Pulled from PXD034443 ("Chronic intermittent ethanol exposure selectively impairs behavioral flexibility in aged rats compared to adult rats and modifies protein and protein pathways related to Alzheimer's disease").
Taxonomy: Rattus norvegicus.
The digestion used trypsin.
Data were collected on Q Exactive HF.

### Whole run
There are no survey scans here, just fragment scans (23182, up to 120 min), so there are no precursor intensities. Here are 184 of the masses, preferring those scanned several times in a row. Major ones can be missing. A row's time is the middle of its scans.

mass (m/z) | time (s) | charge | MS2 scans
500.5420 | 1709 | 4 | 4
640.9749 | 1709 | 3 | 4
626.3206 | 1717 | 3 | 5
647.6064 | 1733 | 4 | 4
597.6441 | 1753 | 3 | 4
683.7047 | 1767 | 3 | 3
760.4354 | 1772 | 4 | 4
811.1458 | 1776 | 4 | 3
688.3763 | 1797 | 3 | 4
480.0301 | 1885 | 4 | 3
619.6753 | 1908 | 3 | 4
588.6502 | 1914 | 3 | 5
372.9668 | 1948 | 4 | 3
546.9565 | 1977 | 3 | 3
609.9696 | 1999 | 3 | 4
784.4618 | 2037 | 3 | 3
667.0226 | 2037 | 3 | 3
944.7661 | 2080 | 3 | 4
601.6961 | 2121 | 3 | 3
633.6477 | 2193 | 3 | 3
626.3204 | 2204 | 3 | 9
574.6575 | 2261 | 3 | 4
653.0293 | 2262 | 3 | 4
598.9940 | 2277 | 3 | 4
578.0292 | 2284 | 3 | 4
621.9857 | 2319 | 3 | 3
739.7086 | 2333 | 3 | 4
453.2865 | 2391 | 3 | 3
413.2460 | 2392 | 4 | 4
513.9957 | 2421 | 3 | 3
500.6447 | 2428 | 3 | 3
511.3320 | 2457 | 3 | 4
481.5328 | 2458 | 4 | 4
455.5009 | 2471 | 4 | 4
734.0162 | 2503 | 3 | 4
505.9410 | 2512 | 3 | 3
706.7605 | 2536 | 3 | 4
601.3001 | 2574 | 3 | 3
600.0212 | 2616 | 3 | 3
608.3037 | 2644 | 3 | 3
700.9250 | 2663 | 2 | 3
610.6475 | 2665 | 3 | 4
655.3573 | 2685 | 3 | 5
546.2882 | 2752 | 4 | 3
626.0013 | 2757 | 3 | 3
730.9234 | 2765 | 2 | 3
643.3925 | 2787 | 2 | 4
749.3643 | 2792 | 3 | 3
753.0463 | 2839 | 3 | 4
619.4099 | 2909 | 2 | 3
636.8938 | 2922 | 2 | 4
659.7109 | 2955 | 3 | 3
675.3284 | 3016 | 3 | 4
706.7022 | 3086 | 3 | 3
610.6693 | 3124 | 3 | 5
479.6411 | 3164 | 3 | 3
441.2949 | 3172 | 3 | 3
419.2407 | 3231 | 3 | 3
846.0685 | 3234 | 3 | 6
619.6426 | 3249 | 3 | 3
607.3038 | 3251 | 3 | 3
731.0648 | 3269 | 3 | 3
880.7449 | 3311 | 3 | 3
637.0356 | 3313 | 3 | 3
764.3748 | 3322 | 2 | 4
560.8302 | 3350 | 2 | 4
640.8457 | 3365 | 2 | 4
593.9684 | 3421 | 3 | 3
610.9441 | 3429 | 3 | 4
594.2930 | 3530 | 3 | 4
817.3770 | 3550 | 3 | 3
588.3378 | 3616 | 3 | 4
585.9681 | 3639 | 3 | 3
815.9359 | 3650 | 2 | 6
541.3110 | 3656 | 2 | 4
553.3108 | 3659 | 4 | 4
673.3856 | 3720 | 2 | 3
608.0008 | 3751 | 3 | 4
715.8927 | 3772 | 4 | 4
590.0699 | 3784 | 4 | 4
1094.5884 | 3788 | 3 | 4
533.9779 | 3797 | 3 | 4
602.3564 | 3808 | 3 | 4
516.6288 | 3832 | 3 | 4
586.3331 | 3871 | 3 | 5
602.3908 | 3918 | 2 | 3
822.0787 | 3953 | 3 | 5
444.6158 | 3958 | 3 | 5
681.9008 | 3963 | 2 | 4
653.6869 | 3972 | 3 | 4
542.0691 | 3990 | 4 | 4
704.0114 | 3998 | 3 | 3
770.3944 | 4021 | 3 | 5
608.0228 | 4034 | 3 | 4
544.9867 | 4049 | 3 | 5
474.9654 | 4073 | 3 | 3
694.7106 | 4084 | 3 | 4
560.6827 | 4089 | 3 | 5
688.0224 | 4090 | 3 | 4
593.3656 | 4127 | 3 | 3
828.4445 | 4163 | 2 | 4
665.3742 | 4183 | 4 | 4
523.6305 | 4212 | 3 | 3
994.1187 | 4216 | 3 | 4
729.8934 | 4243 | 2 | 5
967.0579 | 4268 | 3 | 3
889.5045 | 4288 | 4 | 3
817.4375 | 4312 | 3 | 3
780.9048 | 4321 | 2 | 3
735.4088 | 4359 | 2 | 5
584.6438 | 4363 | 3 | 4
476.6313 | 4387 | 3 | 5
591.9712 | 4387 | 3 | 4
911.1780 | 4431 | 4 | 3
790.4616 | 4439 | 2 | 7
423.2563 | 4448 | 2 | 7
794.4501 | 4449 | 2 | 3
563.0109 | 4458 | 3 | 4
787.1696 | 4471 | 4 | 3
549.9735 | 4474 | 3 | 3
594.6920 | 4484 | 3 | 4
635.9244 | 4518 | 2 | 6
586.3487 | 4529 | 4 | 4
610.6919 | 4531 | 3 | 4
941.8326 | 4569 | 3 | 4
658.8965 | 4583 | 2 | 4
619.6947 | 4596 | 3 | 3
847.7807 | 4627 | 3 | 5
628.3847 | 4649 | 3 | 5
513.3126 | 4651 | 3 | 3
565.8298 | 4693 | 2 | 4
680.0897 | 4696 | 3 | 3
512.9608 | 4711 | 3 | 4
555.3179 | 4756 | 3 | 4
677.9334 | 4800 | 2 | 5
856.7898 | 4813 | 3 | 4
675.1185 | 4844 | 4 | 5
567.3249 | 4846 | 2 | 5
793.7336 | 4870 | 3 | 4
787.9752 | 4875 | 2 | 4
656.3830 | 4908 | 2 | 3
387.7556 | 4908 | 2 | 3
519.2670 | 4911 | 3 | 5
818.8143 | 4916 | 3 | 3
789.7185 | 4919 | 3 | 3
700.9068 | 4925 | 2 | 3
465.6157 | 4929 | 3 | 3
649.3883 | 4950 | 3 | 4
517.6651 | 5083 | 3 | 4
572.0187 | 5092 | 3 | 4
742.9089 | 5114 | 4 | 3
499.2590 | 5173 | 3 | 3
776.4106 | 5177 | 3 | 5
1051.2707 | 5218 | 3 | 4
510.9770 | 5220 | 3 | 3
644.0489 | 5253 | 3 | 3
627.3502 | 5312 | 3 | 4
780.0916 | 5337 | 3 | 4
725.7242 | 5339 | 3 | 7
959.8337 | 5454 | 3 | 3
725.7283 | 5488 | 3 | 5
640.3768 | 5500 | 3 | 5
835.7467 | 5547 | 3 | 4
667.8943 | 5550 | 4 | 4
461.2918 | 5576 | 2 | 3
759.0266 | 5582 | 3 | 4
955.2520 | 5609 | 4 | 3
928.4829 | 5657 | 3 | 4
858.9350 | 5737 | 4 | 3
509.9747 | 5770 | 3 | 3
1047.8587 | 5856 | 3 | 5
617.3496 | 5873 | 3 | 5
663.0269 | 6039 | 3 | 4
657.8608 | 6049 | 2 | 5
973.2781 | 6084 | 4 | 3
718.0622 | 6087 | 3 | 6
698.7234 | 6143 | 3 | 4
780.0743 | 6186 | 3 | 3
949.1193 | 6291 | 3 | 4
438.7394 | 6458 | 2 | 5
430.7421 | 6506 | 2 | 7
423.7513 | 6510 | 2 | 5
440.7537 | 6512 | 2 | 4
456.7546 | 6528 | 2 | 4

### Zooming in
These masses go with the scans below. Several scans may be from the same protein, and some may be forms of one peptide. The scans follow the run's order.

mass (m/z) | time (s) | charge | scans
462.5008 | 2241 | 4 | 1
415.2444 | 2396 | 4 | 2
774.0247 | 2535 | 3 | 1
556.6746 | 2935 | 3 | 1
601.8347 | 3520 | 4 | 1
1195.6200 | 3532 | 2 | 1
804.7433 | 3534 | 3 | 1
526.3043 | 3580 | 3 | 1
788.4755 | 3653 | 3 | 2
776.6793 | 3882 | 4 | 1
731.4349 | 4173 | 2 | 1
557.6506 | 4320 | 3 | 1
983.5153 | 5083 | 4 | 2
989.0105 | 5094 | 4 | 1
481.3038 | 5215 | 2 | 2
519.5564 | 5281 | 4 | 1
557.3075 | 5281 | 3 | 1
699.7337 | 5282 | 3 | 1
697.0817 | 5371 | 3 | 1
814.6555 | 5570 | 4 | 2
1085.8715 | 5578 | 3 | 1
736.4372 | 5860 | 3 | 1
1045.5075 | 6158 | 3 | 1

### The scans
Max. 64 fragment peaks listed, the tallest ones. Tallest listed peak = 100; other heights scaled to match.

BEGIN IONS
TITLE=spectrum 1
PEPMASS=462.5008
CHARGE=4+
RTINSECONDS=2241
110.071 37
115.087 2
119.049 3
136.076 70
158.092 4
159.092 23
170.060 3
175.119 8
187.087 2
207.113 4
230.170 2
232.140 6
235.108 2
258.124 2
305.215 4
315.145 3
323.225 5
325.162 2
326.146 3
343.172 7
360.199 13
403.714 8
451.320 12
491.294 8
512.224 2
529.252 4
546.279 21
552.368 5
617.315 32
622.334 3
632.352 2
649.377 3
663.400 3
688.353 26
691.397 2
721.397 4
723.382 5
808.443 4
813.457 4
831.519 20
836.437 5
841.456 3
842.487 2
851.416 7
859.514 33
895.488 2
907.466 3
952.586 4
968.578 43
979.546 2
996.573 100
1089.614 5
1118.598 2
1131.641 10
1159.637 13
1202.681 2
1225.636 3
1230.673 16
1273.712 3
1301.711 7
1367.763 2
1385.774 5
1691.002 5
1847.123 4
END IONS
Peaks accounted for:
175.119,y1 +R
232.140,y2 +G
360.199,y3 +Q
546.279,y4 +W
617.315,y5 +A
688.353,y6 +A
851.416,y7 +Y
649.377,b3 +(+304.21)-GMR
859.514,b5 +PL
996.573,b6 +H
1159.637,b7 +Y
1230.673,b8 +A
1301.711,b9 +A
158.092,y1-NH3
343.172,y3-NH3
529.252,y4-NH3
632.352,b3-NH3
842.487,b5-NH3
979.546,b6-NH3
831.519,a5
968.578,a6
1131.641,a7
1202.681,a8
1273.712,a9
207.113,internal YA-CO
235.108,internal YA
258.124,internal AW
315.145,internal WQ
110.071,imm. H
136.076,imm. Y
159.092,imm. W
305.215,cleaved tag
Best candidate: (+304.21)-GMRPLHYAAWQGR (prob. 99%)

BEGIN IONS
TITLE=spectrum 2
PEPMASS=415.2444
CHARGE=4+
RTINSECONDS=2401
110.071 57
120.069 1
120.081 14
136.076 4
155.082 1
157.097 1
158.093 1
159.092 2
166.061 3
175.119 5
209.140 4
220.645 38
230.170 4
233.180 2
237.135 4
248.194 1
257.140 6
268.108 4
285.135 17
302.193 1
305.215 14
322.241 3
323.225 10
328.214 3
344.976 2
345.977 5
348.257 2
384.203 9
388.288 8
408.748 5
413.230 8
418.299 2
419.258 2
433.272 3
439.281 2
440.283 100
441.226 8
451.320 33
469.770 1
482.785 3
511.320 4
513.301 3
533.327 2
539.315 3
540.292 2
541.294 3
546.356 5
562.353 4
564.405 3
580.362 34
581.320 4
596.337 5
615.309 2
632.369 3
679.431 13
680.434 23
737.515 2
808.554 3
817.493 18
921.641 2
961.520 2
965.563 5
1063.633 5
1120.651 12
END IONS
Peaks accounted for:
451.320,y1 +K(+304.21)
580.362,y2 +E
679.431,y3 +V
408.748,y4²⁺ +H
539.315,b2 +(+304.21)-YA
596.337,b3 +G
562.353,y2-H2O
961.520,b6-H2O
440.283,a1
511.320,a2
157.097,internal GV
209.140,internal HV-CO
237.135,internal HV
257.140,internal FH-CO
285.135,internal FH
384.203,internal VFH
441.226,internal GVFH
110.071,imm. H
120.081,imm. F
136.076,imm. Y
305.215,cleaved tag
Best candidate: (+304.21)-YAGVFHVEK(+304.21) (prob. 99%)

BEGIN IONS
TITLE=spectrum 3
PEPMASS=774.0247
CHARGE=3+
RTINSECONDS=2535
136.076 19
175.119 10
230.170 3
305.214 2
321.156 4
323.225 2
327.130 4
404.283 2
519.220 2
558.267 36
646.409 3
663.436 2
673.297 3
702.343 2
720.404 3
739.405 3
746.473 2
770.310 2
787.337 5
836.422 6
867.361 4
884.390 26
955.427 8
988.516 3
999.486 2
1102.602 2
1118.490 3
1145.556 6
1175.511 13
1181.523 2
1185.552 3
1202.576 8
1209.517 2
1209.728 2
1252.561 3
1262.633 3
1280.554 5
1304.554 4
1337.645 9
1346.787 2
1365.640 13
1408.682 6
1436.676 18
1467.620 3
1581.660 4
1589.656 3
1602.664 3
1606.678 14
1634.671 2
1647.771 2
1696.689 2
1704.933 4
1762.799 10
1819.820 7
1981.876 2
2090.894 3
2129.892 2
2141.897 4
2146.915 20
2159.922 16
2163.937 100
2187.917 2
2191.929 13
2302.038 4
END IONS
Peaks accounted for:
175.119,y1 +R
558.267,y4 +GYY
673.297,y5 +D
787.337,y6 +N
884.390,y7 +P
955.427,y8 +A
1118.490,y9 +Y
1175.511,y10 +G
1304.554,y11 +E
1467.620,y12 +Y
1581.660,y13 +N
1696.689,y14 +D
739.405,b3 +(+304.21)-YRD
1145.556,b6 +NYE
1202.576,b7 +G
1365.640,b8 +Y
1436.676,b9 +A
1647.771,b11 +PN
1762.799,b12 +D
1819.820,b13 +G
321.156,y2-NH3
770.310,y6-NH3
867.361,y7-NH3
836.422,b4-NH3
999.486,b5-NH3
1185.552,b7-NH3
1337.645,a8
1408.682,a9
327.130,internal PND
136.076,imm. Y
305.214,cleaved tag
Best candidate: (+304.21)-YRDNYEGYAPNDGYYR (prob. 99%)

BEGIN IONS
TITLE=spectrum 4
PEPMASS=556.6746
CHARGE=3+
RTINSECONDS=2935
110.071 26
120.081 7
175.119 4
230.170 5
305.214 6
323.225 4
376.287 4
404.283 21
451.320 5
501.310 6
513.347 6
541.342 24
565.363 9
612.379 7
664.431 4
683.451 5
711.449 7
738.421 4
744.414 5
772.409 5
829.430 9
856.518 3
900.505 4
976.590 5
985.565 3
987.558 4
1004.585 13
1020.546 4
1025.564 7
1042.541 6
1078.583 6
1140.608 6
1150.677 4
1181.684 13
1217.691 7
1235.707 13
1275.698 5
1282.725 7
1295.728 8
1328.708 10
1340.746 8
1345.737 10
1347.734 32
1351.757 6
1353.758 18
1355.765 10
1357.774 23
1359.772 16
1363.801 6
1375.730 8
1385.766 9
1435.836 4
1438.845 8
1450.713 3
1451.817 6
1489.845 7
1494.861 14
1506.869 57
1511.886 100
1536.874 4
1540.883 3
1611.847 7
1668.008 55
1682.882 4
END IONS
Peaks accounted for:
451.320,y1 +K(+304.21)
565.363,y2 +N
664.431,y3 +V
1150.677,y7
1004.585,b6
1217.691,b8 +VN
501.310,b2-NH3
711.449,b4-NH3
987.558,b6-NH3
976.590,a6
1668.008,precursor
120.081,imm. F
305.214,cleaved tag
Best candidate: (+304.21)-GRPIFEVNK(+304.21) (prob. 90%)

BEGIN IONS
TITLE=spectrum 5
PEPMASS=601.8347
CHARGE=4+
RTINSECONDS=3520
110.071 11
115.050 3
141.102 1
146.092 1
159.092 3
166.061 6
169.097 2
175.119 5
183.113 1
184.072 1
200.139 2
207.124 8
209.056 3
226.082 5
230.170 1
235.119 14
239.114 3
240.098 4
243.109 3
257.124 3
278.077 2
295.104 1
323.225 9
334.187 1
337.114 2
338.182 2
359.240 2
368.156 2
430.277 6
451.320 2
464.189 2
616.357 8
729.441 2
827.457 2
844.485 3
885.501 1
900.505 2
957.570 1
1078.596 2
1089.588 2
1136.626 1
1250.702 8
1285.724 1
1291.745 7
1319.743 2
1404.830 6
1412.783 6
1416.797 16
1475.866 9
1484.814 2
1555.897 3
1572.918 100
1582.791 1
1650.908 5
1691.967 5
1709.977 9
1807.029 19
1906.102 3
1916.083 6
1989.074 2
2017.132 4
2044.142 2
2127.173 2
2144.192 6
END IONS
Peaks accounted for:
175.119,y1 +R
359.240,y3 +AL
430.277,y4 +A
616.357,y5 +W
729.441,y6 +I
900.505,y8 +GN
1250.702,y12-H2O
1484.814,y14-H2O
110.071,imm. H
159.092,imm. W
Best candidate: (+304.21)-NQQQVPHPAISGNIWAALR (prob. 90%)

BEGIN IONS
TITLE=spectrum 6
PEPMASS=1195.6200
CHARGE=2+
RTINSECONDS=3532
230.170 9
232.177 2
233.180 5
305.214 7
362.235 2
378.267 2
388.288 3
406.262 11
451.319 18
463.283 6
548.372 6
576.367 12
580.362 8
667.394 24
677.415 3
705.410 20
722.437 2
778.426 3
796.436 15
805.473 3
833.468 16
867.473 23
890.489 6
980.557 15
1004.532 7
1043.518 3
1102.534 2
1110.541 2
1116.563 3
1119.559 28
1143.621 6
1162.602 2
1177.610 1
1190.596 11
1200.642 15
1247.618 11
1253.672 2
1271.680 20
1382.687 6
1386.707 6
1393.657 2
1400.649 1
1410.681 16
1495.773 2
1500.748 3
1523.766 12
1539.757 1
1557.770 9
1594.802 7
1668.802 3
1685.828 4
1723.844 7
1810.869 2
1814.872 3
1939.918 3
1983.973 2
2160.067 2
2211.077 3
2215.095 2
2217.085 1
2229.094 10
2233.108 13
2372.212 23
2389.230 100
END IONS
Peaks accounted for:
451.319,y1 +K(+304.21)
580.362,y2 +E
667.394,y3 +S
796.436,y4 +E
867.473,y5 +A
980.557,y6 +L
1143.621,y7 +Y
1200.642,y8 +G
1271.680,y9 +A
1386.707,y10 +D
1500.748,y11 +N
1557.770,y12 +G
1685.828,y13 +Q
1814.872,y14 +E
406.262,b1 +(+304.21)-T
463.283,b2 +G
576.367,b3 +L
705.410,b4 +E
833.468,b5 +Q
890.489,b6 +G
1004.532,b7 +N
1119.559,b8 +D
1190.596,b9 +A
1247.618,b10 +G
1410.681,b11 +Y
1523.766,b12 +L
1594.802,b13 +A
1723.844,b14 +E
1810.869,b15 +S
1939.918,b16 +E
778.426,y4-H2O
1253.672,y9-H2O
1539.757,y12-H2O
1668.802,y13-NH3
1102.534,b8-NH3
1393.657,b11-NH3
378.267,a1
548.372,a3
677.415,a4
805.473,a5
1162.602,a9
1382.687,a11
1495.773,a12
305.214,cleaved tag
Best candidate: (+304.21)-TGLEQGNDAGYLAESEK(+304.21) (prob. 99%)

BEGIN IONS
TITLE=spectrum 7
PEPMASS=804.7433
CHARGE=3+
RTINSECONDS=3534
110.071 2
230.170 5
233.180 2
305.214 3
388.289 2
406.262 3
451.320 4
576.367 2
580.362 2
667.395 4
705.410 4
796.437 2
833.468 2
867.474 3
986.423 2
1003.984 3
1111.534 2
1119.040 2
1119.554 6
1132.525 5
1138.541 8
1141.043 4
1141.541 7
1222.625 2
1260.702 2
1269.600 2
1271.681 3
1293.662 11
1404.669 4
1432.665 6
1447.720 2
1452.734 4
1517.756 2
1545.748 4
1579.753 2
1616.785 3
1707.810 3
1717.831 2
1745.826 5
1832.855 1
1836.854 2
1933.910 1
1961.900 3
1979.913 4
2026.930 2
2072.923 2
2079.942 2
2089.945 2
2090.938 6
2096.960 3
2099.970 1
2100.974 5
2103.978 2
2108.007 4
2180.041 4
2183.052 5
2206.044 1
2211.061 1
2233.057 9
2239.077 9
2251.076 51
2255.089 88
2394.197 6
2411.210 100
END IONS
Against scan 6, this peptide measures about 21.98 Da heavier. Shared peaks include scan 6's b4, b5, y1, y2, y3, y4, y5 and y9. Moved by the same mass: scan 6's b8 to 1141.541, b10 to 1269.600, b11 to 1432.665, b12 to 1545.748, b13 to 1616.785.
Peaks accounted for:
451.320,y1 +K(+304.21)
580.362,y2 +E
667.395,y3 +S
796.437,y4 +E
867.474,y5 +A
1271.681,y9
1579.753,y12 +GND(+21.98)
1707.810,y13 +Q
1836.854,y14 +E
1003.984,y16²⁺ +GL
406.262,b1 +(+304.21)-T
576.367,b3 +GL
705.410,b4 +E
833.468,b5 +Q
1141.541,b8 +GND(+21.98)
1269.600,b10 +AG
1432.665,b11 +Y
1545.748,b12 +L
1616.785,b13 +A
1745.826,b14 +E
1832.855,b15 +S
1961.900,b16 +E
1404.669,a11
1517.756,a12
1717.831,a14
1933.910,a16
305.214,cleaved tag
Best candidate: (+304.21)-TGLEQGNDAGYLAESEK(+304.21) with a sodium ion in place of a proton (+21.982 Da); the site is not settled (prob. 90%)

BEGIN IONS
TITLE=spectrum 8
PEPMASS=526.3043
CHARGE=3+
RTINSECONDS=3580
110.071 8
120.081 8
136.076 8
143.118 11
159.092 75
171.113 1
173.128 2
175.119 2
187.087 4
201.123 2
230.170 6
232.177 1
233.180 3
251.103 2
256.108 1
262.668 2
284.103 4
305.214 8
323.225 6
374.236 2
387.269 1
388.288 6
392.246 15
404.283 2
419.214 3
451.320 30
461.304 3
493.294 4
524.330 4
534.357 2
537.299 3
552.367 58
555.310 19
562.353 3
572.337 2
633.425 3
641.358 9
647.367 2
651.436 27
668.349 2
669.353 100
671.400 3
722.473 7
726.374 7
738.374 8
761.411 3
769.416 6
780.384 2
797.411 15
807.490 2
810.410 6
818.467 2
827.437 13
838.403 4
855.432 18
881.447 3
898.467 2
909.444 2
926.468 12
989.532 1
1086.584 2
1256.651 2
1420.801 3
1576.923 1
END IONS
Peaks accounted for:
451.320,y1 +K(+304.21)
552.367,y2 +T
651.436,y3 +V
722.473,y4 +A
392.246,b1 +(+304.21)-S
555.310,b2 +Y
669.353,b3 +N
855.432,b4 +W
926.468,b5 +A
534.357,y2-H2O
633.425,y3-H2O
537.299,b2-H2O
838.403,b4-NH3
909.444,b5-NH3
641.358,a3
827.437,a4
898.467,a5
143.118,internal AV-CO
171.113,internal AV
173.128,internal VT-CO
201.123,internal VT
136.076,imm. Y
159.092,imm. W
305.214,cleaved tag
Best candidate: (+304.21)-SYNWAVTK(+304.21) (prob. 99%)

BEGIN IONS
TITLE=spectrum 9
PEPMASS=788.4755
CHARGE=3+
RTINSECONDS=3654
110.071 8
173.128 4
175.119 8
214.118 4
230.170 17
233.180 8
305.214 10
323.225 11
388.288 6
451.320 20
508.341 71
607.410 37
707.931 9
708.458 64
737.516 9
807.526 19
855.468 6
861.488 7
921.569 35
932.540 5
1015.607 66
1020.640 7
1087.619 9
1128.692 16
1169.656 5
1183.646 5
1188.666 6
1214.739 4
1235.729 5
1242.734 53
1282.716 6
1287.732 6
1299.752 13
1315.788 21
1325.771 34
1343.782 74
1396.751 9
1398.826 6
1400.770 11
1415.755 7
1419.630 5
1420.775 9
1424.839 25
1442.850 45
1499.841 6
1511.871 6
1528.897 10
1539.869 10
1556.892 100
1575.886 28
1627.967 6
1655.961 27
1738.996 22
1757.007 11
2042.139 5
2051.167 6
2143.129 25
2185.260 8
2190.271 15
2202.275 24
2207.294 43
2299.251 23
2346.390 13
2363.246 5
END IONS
Peaks accounted for:
451.320,y1 +K(+304.21)
508.341,y2 +G
607.410,y3 +V
708.458,y4 +T
807.526,y5 +V
921.569,y6 +N
1020.640,y7 +V
1235.729,y9 +NT
737.516,b1 +(+304.21)-K(+304.21)
1015.607,b3 +YD
1128.692,b4 +I
1242.734,b5 +N
1343.782,b6 +T
1442.850,b7 +V
1556.892,b8 +N
1655.961,b9 +V
1757.007,b10 +T
1325.771,b6-H2O
1424.839,b7-H2O
1539.869,b8-NH3
1738.996,b10-H2O
1214.739,a5
1315.788,a6
1528.897,a8
1627.967,a9
214.118,internal VN
305.214,cleaved tag
Best candidate: (+304.21)-K(+304.21)YDINTVNVTVGK(+304.21) (prob. 99%)

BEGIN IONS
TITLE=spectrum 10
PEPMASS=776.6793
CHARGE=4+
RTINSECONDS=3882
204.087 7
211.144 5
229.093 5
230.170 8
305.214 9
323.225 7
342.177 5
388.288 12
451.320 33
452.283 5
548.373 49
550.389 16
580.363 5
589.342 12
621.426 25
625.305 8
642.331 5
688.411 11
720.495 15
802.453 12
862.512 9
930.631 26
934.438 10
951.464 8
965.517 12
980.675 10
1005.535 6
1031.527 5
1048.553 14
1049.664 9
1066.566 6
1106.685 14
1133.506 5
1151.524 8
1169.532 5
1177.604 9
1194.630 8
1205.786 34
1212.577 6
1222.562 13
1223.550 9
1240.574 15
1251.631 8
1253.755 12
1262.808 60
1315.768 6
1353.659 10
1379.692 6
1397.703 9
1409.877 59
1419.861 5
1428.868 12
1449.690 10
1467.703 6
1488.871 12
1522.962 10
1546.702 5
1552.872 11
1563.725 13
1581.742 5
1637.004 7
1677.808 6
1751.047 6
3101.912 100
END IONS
Peaks accounted for:
451.320,y1 +K(+304.21)
548.373,y2 +P
980.675,y3 +K(+304.21)
1205.786,y5 +PQ
1262.808,y6 +G
1409.877,y7 +F
1522.962,y8 +L
1637.004,y9 +N
1751.047,y10 +N
642.331,b5
951.464,b8 +PPD
1169.532,b10 +MS
1240.574,b11 +A
1353.659,b12 +L
1467.703,b13 +N
1581.742,b14 +N
625.305,b5-NH3
934.438,b8-NH3
1151.524,b10-H2O
1222.562,b11-H2O
1223.550,b11-NH3
1449.690,b13-H2O
1563.725,b14-H2O
1677.808,b15-NH3
1212.577,a11
229.093,internal NN
342.177,internal LNN
305.214,cleaved tag
Best candidate: QTQQRPPDMSALNNLFGPQK(+304.21)PK(+304.21) (prob. 99%)

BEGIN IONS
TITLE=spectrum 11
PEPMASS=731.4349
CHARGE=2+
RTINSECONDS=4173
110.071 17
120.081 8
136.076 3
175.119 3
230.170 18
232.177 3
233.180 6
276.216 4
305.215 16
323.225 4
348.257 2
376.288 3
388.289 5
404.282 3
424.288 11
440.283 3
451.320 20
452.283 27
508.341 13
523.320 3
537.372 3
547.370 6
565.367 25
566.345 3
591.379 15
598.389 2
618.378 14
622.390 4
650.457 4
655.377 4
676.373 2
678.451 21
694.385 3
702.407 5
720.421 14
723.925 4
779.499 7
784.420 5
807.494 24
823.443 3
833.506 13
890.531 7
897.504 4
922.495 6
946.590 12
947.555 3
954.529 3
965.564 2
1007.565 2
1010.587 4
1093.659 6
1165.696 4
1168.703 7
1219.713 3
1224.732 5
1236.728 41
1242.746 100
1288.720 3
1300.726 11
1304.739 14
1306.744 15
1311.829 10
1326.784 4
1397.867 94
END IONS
Peaks accounted for:
451.320,y1 +K(+304.21)
508.341,y2 +G
655.377,y3 +M(+15.99)
784.420,y4 +E
897.504,y5 +L
1010.587,y6 +L
452.283,b1 +(+304.21)-F
565.367,b2 +L
678.451,b3 +L
807.494,b4 +E
954.529,b5 +M(+15.99)
591.379,y3-CH4SO
720.421,y4-CH4SO
833.506,y5-CH4SO
946.590,y6-CH4SO
890.531,b5-CH4SO
947.555,b6-CH4SO
424.288,a1
537.372,a2
650.457,a3
779.499,a4
120.081,imm. F
305.215,cleaved tag
Best candidate: (+304.21)-FLLEM(+15.99)GK(+304.21) (prob. 99%)

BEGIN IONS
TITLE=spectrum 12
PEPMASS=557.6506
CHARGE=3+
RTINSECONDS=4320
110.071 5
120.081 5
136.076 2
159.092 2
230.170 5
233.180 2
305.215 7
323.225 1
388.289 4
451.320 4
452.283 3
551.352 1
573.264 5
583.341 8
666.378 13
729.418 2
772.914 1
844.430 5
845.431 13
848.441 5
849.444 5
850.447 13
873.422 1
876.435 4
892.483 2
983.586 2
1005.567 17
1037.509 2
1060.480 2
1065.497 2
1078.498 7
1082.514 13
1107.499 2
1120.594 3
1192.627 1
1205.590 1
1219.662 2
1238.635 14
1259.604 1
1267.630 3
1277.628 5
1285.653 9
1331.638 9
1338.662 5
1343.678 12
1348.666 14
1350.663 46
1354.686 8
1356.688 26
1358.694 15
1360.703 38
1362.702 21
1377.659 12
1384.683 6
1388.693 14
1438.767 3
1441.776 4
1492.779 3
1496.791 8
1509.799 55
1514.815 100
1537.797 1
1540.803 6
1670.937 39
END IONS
Peaks accounted for: none made
Best candidate: no confident match

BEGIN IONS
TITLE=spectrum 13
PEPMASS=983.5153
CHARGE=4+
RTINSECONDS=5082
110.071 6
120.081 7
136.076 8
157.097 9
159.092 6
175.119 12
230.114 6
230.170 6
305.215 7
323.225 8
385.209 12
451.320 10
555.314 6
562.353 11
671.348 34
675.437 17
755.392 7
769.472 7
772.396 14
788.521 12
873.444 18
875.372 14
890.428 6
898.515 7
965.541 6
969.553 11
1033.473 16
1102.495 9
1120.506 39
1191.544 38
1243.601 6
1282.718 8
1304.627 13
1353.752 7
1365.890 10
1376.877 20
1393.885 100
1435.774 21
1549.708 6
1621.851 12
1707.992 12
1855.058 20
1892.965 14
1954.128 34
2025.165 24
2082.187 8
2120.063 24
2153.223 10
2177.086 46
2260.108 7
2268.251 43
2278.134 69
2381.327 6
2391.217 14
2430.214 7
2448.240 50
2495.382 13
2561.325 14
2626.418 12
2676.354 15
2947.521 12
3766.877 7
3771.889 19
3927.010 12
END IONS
Peaks accounted for:
175.119,y1 +R
671.348,y6
772.396,y7 +T
873.444,y8 +T
1033.473,y9 +C(+57.02)
1120.506,y10 +S
1191.544,y11 +A
1304.627,y12 +L
1549.708,y14 +NM
562.353,b3 +(+304.21)-SAV
675.437,b4 +L
788.521,b5 +I
1102.495,y10-H2O
1376.877,b8-H2O
969.553,b13-NH3²⁺
1621.851,b26-H2O²⁺
120.081,imm. F
305.215,cleaved tag
Best candidate: (+304.21)-SAVLISSK(+304.21)PGC(+57.02)FVAGADINMLASC(+57.02)TTPQEAAR (prob. 90%)

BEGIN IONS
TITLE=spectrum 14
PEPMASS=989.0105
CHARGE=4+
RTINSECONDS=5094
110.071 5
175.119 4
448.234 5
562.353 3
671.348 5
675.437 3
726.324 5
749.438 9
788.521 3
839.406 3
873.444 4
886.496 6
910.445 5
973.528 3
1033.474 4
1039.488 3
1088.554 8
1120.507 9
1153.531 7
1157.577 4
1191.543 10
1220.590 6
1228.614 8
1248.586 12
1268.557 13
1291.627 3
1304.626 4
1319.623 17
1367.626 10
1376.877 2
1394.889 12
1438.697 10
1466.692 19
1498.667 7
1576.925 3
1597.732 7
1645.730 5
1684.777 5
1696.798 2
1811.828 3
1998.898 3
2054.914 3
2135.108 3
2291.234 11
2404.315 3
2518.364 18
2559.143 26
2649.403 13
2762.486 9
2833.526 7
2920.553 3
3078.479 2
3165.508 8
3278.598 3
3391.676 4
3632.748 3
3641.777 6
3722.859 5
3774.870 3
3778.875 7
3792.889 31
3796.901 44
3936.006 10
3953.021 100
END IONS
Against scan 13, this peptide measures about 21.98 Da heavier. The peaks in common include that scan's b5, y1, y6, y8, y9, y10, y11 and y12.
Peaks accounted for:
175.119,y1 +R
671.348,y6
873.444,y8 +TT
1033.474,y9 +C(+57.02)
1120.507,y10 +S
1191.543,y11 +A
1304.626,y12 +L
1998.898,y19
2559.143,y24
3078.479,y26 +SK(+304.21)
3165.508,y27 +S
3278.598,y28 +I
3391.676,y29 +L
562.353,b3 +(+304.21)-SAV
675.437,b4 +L
788.521,b5 +I
1394.889,b8 +SSK(+304.21)
2291.234,b17
2404.315,b18 +I
2518.364,b19 +N
2649.403,b20 +M
2762.486,b21 +L
2833.526,b22 +A
2920.553,b23 +S
1376.877,b8-H2O
3953.021,precursor
Best candidate: (+304.21)-SAVLISSK(+304.21)PGC(+57.02)FVAGADINMLASC(+57.02)TTPQEAAR, carrying a sodium ion in place of a proton (+21.982 Da) at an undetermined site (prob. 90%)

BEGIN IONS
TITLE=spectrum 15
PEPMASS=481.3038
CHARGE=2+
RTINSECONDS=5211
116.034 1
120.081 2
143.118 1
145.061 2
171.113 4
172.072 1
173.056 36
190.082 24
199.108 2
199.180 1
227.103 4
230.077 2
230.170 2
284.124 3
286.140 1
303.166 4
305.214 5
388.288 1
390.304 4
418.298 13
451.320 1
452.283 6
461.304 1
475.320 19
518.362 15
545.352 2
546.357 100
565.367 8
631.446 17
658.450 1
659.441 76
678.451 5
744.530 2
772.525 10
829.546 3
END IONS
Peaks accounted for:
190.082,y2 +GN
303.166,y3 +L
418.298,b1 +(+304.21)-L
475.320,b2 +G
546.357,b3 +A
659.441,b4 +I
772.525,b5 +L
829.546,b6 +G
116.034,y1-NH3
172.072,y2-H2O
173.056,y2-NH3
286.140,y3-NH3
390.304,a1
518.362,a3
631.446,a4
744.530,a5
143.118,internal LG-CO
171.113,internal LG
305.214,cleaved tag
Best candidate: (+304.21)-LGAILGN (prob. 95%)

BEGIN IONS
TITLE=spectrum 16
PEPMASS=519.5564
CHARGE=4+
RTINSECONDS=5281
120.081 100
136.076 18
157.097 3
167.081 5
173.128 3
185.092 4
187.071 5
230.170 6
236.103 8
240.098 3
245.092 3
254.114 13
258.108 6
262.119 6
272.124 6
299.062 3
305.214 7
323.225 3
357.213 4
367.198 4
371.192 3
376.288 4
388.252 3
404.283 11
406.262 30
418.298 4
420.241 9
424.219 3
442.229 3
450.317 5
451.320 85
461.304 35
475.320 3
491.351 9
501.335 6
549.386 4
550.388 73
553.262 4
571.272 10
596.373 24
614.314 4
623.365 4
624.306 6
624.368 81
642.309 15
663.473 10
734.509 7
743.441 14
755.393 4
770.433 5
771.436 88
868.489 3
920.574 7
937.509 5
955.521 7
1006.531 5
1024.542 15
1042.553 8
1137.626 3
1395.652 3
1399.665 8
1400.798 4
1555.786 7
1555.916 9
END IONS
Peaks accounted for:
451.320,y1 +K(+304.21)
550.388,y2 +V
663.473,y3 +I
734.509,y4 +A
920.574,y6 +GE
404.283,b1 +(+304.21)-V
461.304,b2 +G
624.368,b3 +Y
771.436,b4 +F
868.489,b5 +P
955.521,b6 +S
1042.553,b7 +S
937.509,b6-H2O
1024.542,b7-H2O
1137.626,b8-H2O
376.288,a1
596.373,a3
743.441,a4
157.097,internal PS-CO
167.081,internal PS-H2O
185.092,internal PS
187.071,internal GE
240.098,internal GEA-H2O
254.114,internal PSS-H2O
258.108,internal GEA
272.124,internal PSS
371.192,internal LGEA
442.229,internal PSSLG
571.272,internal PSSLGE
120.081,imm. F
136.076,imm. Y
305.214,cleaved tag
Best candidate: (+304.21)-VGYFPSSLGEAIVK(+304.21) (prob. 99%)

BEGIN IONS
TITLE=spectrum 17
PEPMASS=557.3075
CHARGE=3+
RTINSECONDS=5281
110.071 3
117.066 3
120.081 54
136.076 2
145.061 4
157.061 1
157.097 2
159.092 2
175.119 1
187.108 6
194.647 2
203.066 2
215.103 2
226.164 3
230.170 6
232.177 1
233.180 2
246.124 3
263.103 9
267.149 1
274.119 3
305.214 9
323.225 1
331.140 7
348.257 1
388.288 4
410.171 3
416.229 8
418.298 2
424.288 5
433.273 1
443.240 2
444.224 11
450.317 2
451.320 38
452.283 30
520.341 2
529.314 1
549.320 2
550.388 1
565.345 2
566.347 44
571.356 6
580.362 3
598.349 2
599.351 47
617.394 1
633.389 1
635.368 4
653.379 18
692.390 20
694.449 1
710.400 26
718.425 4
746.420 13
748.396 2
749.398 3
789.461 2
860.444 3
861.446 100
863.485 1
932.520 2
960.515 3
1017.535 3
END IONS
Peaks accounted for:
451.320,y1 +K(+304.21)
226.164,y1²⁺
566.347,y2 +N(+0.98)
653.379,y3 +S
710.400,y4 +G
452.283,b1 +(+304.21)-F
599.351,b2 +F
746.420,b3 +F
861.446,b4 +D
960.515,b5 +V
1017.535,b6 +G
549.320,y2-NH3
635.368,y3-H2O
692.390,y4-H2O
424.288,a1
571.356,a2
718.425,a3
932.520,a5
117.066,internal GS-CO
145.061,internal GS
157.097,internal VG
187.108,internal DV-CO
203.066,internal SN(+0.98)
215.103,internal DV
263.103,internal FD
410.171,internal FFD
120.081,imm. F
305.214,cleaved tag
Best candidate: (+304.21)-FFFDVGSN(+0.98)K(+304.21) (prob. 99%)

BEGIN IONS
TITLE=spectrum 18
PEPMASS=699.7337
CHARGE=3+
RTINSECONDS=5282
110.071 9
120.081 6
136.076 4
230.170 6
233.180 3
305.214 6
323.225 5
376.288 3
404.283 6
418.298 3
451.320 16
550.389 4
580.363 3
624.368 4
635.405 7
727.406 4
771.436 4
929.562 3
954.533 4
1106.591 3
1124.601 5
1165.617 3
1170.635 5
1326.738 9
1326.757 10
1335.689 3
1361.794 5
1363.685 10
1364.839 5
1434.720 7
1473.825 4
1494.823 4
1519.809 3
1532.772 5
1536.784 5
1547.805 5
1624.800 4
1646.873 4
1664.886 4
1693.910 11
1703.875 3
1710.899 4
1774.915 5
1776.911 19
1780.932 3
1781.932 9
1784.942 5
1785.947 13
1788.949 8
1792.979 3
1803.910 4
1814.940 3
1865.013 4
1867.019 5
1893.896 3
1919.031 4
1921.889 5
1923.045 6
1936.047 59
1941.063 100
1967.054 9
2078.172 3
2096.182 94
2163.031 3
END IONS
Relative to scan 16, this peptide measures about 21.98 Da heavier. The peaks in common include scan 16's b1, b3, b4, y1 and y2.
Peaks accounted for:
451.320,y1 +K(+304.21)
550.389,y2 +V
1326.757,y10
1473.825,y11 +F
1693.910,y13 +GY
404.283,b1 +(+304.21)-V
624.368,b3 +GY
771.436,b4 +F
1363.685,b10
1434.720,b11 +A
1547.805,b12 +I
1646.873,b13 +V
376.288,a1
1335.689,a10
1519.809,a12
120.081,imm. F
136.076,imm. Y
305.214,cleaved tag
Best candidate: (+304.21)-VGYFPSSLGEAIVK(+304.21) plus a sodium ion in place of a proton (+21.982 Da), site not determined (prob. 90%)

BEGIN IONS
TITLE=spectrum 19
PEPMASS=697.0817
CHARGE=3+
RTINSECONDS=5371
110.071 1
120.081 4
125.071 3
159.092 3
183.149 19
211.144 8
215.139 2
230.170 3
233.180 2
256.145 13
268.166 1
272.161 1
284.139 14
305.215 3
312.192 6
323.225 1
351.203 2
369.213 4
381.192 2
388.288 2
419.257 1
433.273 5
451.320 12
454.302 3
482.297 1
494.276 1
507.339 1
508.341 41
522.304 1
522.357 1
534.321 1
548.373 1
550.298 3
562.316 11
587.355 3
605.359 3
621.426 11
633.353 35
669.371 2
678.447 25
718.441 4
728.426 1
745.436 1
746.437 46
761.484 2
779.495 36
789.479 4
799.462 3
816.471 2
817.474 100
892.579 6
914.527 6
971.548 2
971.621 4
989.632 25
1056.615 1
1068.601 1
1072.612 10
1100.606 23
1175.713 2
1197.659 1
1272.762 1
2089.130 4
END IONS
Peaks accounted for:
451.320,y1 +K(+304.21)
508.341,y2 +G
621.426,y3 +L
678.447,y4 +G
779.495,y5 +T
892.579,y6 +I
989.632,y7 +P
1175.713,y8 +W
1272.762,y9 +P
433.273,b1 +(+304.21)-Q
562.316,b2 +E
633.353,b3 +A
746.437,b4 +L
817.474,b5 +A
914.527,b6 +P
1100.606,b7 +W
1197.659,b8 +P
761.484,y5-H2O
971.621,y7-H2O
728.426,b4-H2O
799.462,b5-H2O
534.321,a2
605.359,a3
718.441,a4
789.479,a5
1072.612,a7
183.149,internal PI-CO
211.144,internal PI
215.139,internal IT
256.145,internal PW-CO
272.161,internal ITG
284.139,internal PW
312.192,internal PIT
369.213,internal PITG
381.192,internal PWP
482.297,internal PITGL
494.276,internal PWPI
159.092,imm. W
305.215,cleaved tag
Best candidate: (+304.21)-QEALAPWPITGLGK(+304.21) (prob. 99%)

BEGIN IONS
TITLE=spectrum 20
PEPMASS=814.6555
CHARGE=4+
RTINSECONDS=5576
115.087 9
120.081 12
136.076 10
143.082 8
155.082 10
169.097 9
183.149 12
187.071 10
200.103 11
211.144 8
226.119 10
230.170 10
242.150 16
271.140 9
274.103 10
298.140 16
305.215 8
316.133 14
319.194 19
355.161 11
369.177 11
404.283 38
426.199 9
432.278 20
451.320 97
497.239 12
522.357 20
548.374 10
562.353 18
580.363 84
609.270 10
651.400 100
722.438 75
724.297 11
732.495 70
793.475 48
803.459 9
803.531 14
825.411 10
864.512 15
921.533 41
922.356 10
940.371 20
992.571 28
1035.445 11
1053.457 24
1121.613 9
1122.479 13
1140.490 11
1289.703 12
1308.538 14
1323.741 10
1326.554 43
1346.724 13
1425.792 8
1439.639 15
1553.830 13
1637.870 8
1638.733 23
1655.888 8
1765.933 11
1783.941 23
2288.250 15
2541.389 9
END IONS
Peaks accounted for:
451.320,y1 +K(+304.21)
580.363,y2 +E
651.400,y3 +A
722.438,y4 +A
793.475,y5 +A
864.512,y6 +A
921.533,y7 +G
992.571,y8 +A
1121.613,y9 +E
1289.703,y11 +PA
1346.724,y12 +G
609.270,b5
724.297,b6 +D
940.371,b8 +SE
1053.457,b9 +L
1140.490,b10 +S
1326.554,b12 +GE
1439.639,b13 +L
1638.733,b15 +QA
562.353,y2-H2O
316.133,b3-H2O
922.356,b8-H2O
1035.445,b9-H2O
1122.479,b10-H2O
1308.538,b12-H2O
115.087,internal AA-CO
143.082,internal AA
155.082,internal GP
169.097,internal PA
187.071,internal GE
200.103,internal QA
226.119,internal GPA
242.150,internal LQ
271.140,internal QAA
274.103,internal SGE
298.140,internal PAE
355.161,internal GPAE
369.177,internal PAEA
426.199,internal PAEAG
497.239,internal PAEAGA
120.081,imm. F
305.215,cleaved tag
Best candidate: MTTFQDSELSGELQAALSGPAEAGAAAAEK(+304.21) (prob. 99%)

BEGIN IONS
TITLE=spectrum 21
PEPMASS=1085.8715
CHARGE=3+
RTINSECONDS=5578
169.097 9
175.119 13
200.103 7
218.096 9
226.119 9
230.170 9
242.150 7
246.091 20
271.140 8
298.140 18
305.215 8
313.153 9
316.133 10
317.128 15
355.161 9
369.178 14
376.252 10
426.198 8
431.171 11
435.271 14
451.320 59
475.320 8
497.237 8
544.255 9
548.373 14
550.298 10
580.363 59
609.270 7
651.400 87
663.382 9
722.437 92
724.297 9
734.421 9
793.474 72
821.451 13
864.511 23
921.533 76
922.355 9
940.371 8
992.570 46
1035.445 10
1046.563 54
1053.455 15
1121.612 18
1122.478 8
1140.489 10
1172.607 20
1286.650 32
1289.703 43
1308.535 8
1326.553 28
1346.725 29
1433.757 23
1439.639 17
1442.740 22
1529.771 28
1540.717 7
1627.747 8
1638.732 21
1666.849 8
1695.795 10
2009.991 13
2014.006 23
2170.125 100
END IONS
The same neutral mass as scan 20, at another charge and at about the same time. Recurring here: that scan's y4, y5, y6, y7, y8, y9, y11 and y12.
Peaks accounted for:
451.320,y1 +K(+304.21)
580.363,y2 +E
651.400,y3 +A
722.437,y4 +A
793.474,y5 +A
864.511,y6 +A
921.533,y7 +G
992.570,y8 +A
1121.612,y9 +E
1289.703,y11 +PA
1346.725,y12 +G
1433.757,y13 +S
609.270,b5
724.297,b6 +D
940.371,b8 +SE
1053.455,b9 +L
1140.489,b10 +S
1326.553,b12 +GE
1439.639,b13 +L
1638.732,b15 +QA
316.133,b3-H2O
922.355,b8-H2O
1035.445,b9-H2O
1122.478,b10-H2O
1308.535,b12-H2O
169.097,internal PA
200.103,internal QA
226.119,internal GPA
242.150,internal LQ
271.140,internal QAA
298.140,internal PAE
313.153,internal SGPA
355.161,internal GPAE
369.178,internal PAEA
426.198,internal PAEAG
497.237,internal PAEAGA
305.215,cleaved tag
Best candidate: MTTFQDSELSGELQAALSGPAEAGAAAAEK(+304.21) (prob. 99%)

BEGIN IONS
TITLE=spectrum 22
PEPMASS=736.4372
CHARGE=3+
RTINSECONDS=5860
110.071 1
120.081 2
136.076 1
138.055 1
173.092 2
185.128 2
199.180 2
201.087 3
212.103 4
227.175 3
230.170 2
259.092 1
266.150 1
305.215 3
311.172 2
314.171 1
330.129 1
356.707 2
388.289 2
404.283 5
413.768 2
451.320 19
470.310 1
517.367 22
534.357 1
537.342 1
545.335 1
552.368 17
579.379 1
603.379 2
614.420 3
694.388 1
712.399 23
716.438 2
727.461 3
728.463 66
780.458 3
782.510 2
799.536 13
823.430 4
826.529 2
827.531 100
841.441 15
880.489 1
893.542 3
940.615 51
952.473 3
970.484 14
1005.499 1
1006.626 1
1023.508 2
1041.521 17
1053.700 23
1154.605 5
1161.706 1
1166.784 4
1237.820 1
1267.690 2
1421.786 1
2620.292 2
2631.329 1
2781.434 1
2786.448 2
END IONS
Peaks accounted for:
451.320,y1 +K(+304.21)
552.368,y2 +T
712.399,y3 +C(+57.02)
841.441,y4 +E
970.484,y5 +E
1041.521,y6 +A
1154.605,y7 +I
1267.690,y8 +L
404.283,b1 +(+304.21)-V
517.367,b2 +L
614.420,b3 +P
728.463,b4 +N
827.531,b5 +V
940.615,b6 +L
1053.700,b7 +L
1166.784,b8 +I
1237.820,b9 +A
534.357,y2-H2O
694.388,y3-H2O
823.430,y4-H2O
952.473,y5-H2O
1023.508,y6-H2O
799.536,a5
173.092,internal AE-CO
185.128,internal IA
199.180,internal LL-CO
201.087,internal AE
212.103,internal PN
227.175,internal LL
259.092,internal EE
311.172,internal PNV
314.171,internal IAE
330.129,internal AEE
537.342,internal PNVLL
305.215,cleaved tag
Best candidate: (+304.21)-VLPNVLLIAEEC(+57.02)TK(+304.21) (prob. 99%)

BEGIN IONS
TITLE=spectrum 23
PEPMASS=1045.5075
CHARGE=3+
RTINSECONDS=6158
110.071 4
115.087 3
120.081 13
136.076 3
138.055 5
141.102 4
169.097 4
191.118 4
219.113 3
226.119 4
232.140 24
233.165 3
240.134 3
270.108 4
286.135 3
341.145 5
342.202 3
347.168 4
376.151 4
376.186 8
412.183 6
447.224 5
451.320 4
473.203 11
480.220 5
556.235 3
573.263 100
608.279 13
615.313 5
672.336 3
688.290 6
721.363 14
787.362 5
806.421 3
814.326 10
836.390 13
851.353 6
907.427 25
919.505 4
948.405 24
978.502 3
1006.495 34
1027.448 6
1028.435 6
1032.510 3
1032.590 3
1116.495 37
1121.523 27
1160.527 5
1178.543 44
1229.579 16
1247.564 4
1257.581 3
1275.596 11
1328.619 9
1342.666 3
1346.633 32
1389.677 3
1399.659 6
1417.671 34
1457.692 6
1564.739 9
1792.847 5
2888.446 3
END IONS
Peaks accounted for:
232.140,y2 +GR
347.168,y3 +D
573.263,y5 +PE
688.290,y6 +D
851.353,y7 +Y
948.405,y8 +P
1116.495,y10 +AP
1229.579,y11 +L
1342.666,y12 +I
1457.692,y13 +D
480.220,b4
608.279,b5 +Q
721.363,b6 +I
836.390,b7 +D
907.427,b8 +A
1006.495,b9 +V
1121.523,b10 +D
1178.543,b11 +G
1275.596,b12 +P
1346.633,b13 +A
1417.671,b14 +A
1564.739,b15 +F
1792.847,b17 +LD
556.235,y5-NH3
1027.448,y9-H2O
1028.435,y9-NH3
1160.527,b11-H2O
1257.581,b12-H2O
1328.619,b13-H2O
1399.659,b14-H2O
978.502,a9
1389.677,a14
141.102,internal PA-CO
169.097,internal PA
191.118,internal AF-CO
219.113,internal AF
226.119,internal GPA
240.134,internal PAA
270.108,internal DGP
341.145,internal DGPA
342.202,internal LDI
376.151,internal PYD
376.186,internal FLD
447.224,internal AFLD
473.203,internal PPYD
615.313,internal PAAFLD
110.071,imm. H
120.081,imm. F
136.076,imm. Y
Best candidate: DNLHQIDAVDGPAAFLDILAPPYDPEDGR (prob. 99%)

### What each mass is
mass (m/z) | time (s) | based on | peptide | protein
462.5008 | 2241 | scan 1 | (+304.21)-GMRPLHYAAWQGR | Caskin1
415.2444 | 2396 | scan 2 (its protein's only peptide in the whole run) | (+304.21)-YAGVFHVEK(+304.21) | Cd44 (rests on one peptide)
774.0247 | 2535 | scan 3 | (+304.21)-YRDNYEGYAPNDGYYR | Sv2b
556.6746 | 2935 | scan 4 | (+304.21)-GRPIFEVNK(+304.21) | Scyl2
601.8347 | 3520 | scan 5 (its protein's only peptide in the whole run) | (+304.21)-NQQQVPHPAISGNIWAALR | Pex5l (rests on one peptide)
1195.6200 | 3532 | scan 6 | (+304.21)-TGLEQGNDAGYLAESEK(+304.21) | Hadha
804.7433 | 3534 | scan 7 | (+304.21)-TGLEQGNDAGYLAESEK(+304.21) + a sodium ion in place of a proton (+21.982 Da) (site open) | Hadha
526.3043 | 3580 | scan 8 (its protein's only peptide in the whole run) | (+304.21)-SYNWAVTK(+304.21) | Mrps26 (rests on one peptide)
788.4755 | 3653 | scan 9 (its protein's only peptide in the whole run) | (+304.21)-K(+304.21)YDINTVNVTVGK(+304.21) | Aass (rests on one peptide)
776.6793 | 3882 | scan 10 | QTQQRPPDMSALNNLFGPQK(+304.21)PK(+304.21) | Scyl2
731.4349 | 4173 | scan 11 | (+304.21)-FLLEM(+15.99)GK(+304.21) | Sv2b
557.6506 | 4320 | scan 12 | no label | -
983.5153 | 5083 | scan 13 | (+304.21)-SAVLISSK(+304.21)PGC(+57.02)FVAGADINMLASC(+57.02)TTPQEAAR | Hadha
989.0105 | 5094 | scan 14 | (+304.21)-SAVLISSK(+304.21)PGC(+57.02)FVAGADINMLASC(+57.02)TTPQEAAR and a sodium ion in place of a proton (+21.982 Da), position not fixed by the fragments | Hadha
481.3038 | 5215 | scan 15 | (+304.21)-LGAILGN | Sv2b (or a close relative)
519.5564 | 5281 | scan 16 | (+304.21)-VGYFPSSLGEAIVK(+304.21) | Caskin1
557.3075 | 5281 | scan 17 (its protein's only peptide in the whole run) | (+304.21)-FFFDVGSN(+0.98)K(+304.21) | Pura (rests on one peptide)
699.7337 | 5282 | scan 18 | (+304.21)-VGYFPSSLGEAIVK(+304.21) and a sodium ion in place of a proton (+21.982 Da), position not fixed by the fragments | Caskin1
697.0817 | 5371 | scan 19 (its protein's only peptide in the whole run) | (+304.21)-QEALAPWPITGLGK(+304.21) | Tmem245 (rests on one peptide)
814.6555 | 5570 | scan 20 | MTTFQDSELSGELQAALSGPAEAGAAAAEK(+304.21) | Caskin1
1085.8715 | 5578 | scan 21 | MTTFQDSELSGELQAALSGPAEAGAAAAEK(+304.21) | Caskin1
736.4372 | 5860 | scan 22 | (+304.21)-VLPNVLLIAEEC(+57.02)TK(+304.21) | Scyl2
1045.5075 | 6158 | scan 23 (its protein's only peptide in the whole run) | DNLHQIDAVDGPAAFLDILAPPYDPEDGR | Ado (rests on one peptide)

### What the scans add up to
- Scans 1, 16, 18, 20 and 21: 3 peptides of Caskin-1 (Caskin1, Q8VHK2). These scans cover residues 82-94, 334-347 and 651-680 of its 1430 residues.
- Scans 3, 11 and 15: 3 peptides of Synaptic vesicle glycoprotein 2B (Sv2b, Q63564). These scans cover residues 6-21, 303-309 and 636-642 of its 683 residues. 1 of the peptides could also come from a close relative.
- Scans 4, 10 and 22: 3 peptides of SCY1-like protein 2 (Scyl2, A0A0G2JVC2). These scans cover residues 263-271, 389-402 and 833-854 of its 934 residues.
- Scans 6, 7, 13 and 14: 2 peptides of Trifunctional enzyme subunit alpha, mitochondrial (Hadha, Q64428). These scans cover residues 87-118 and 310-326 of its 763 residues.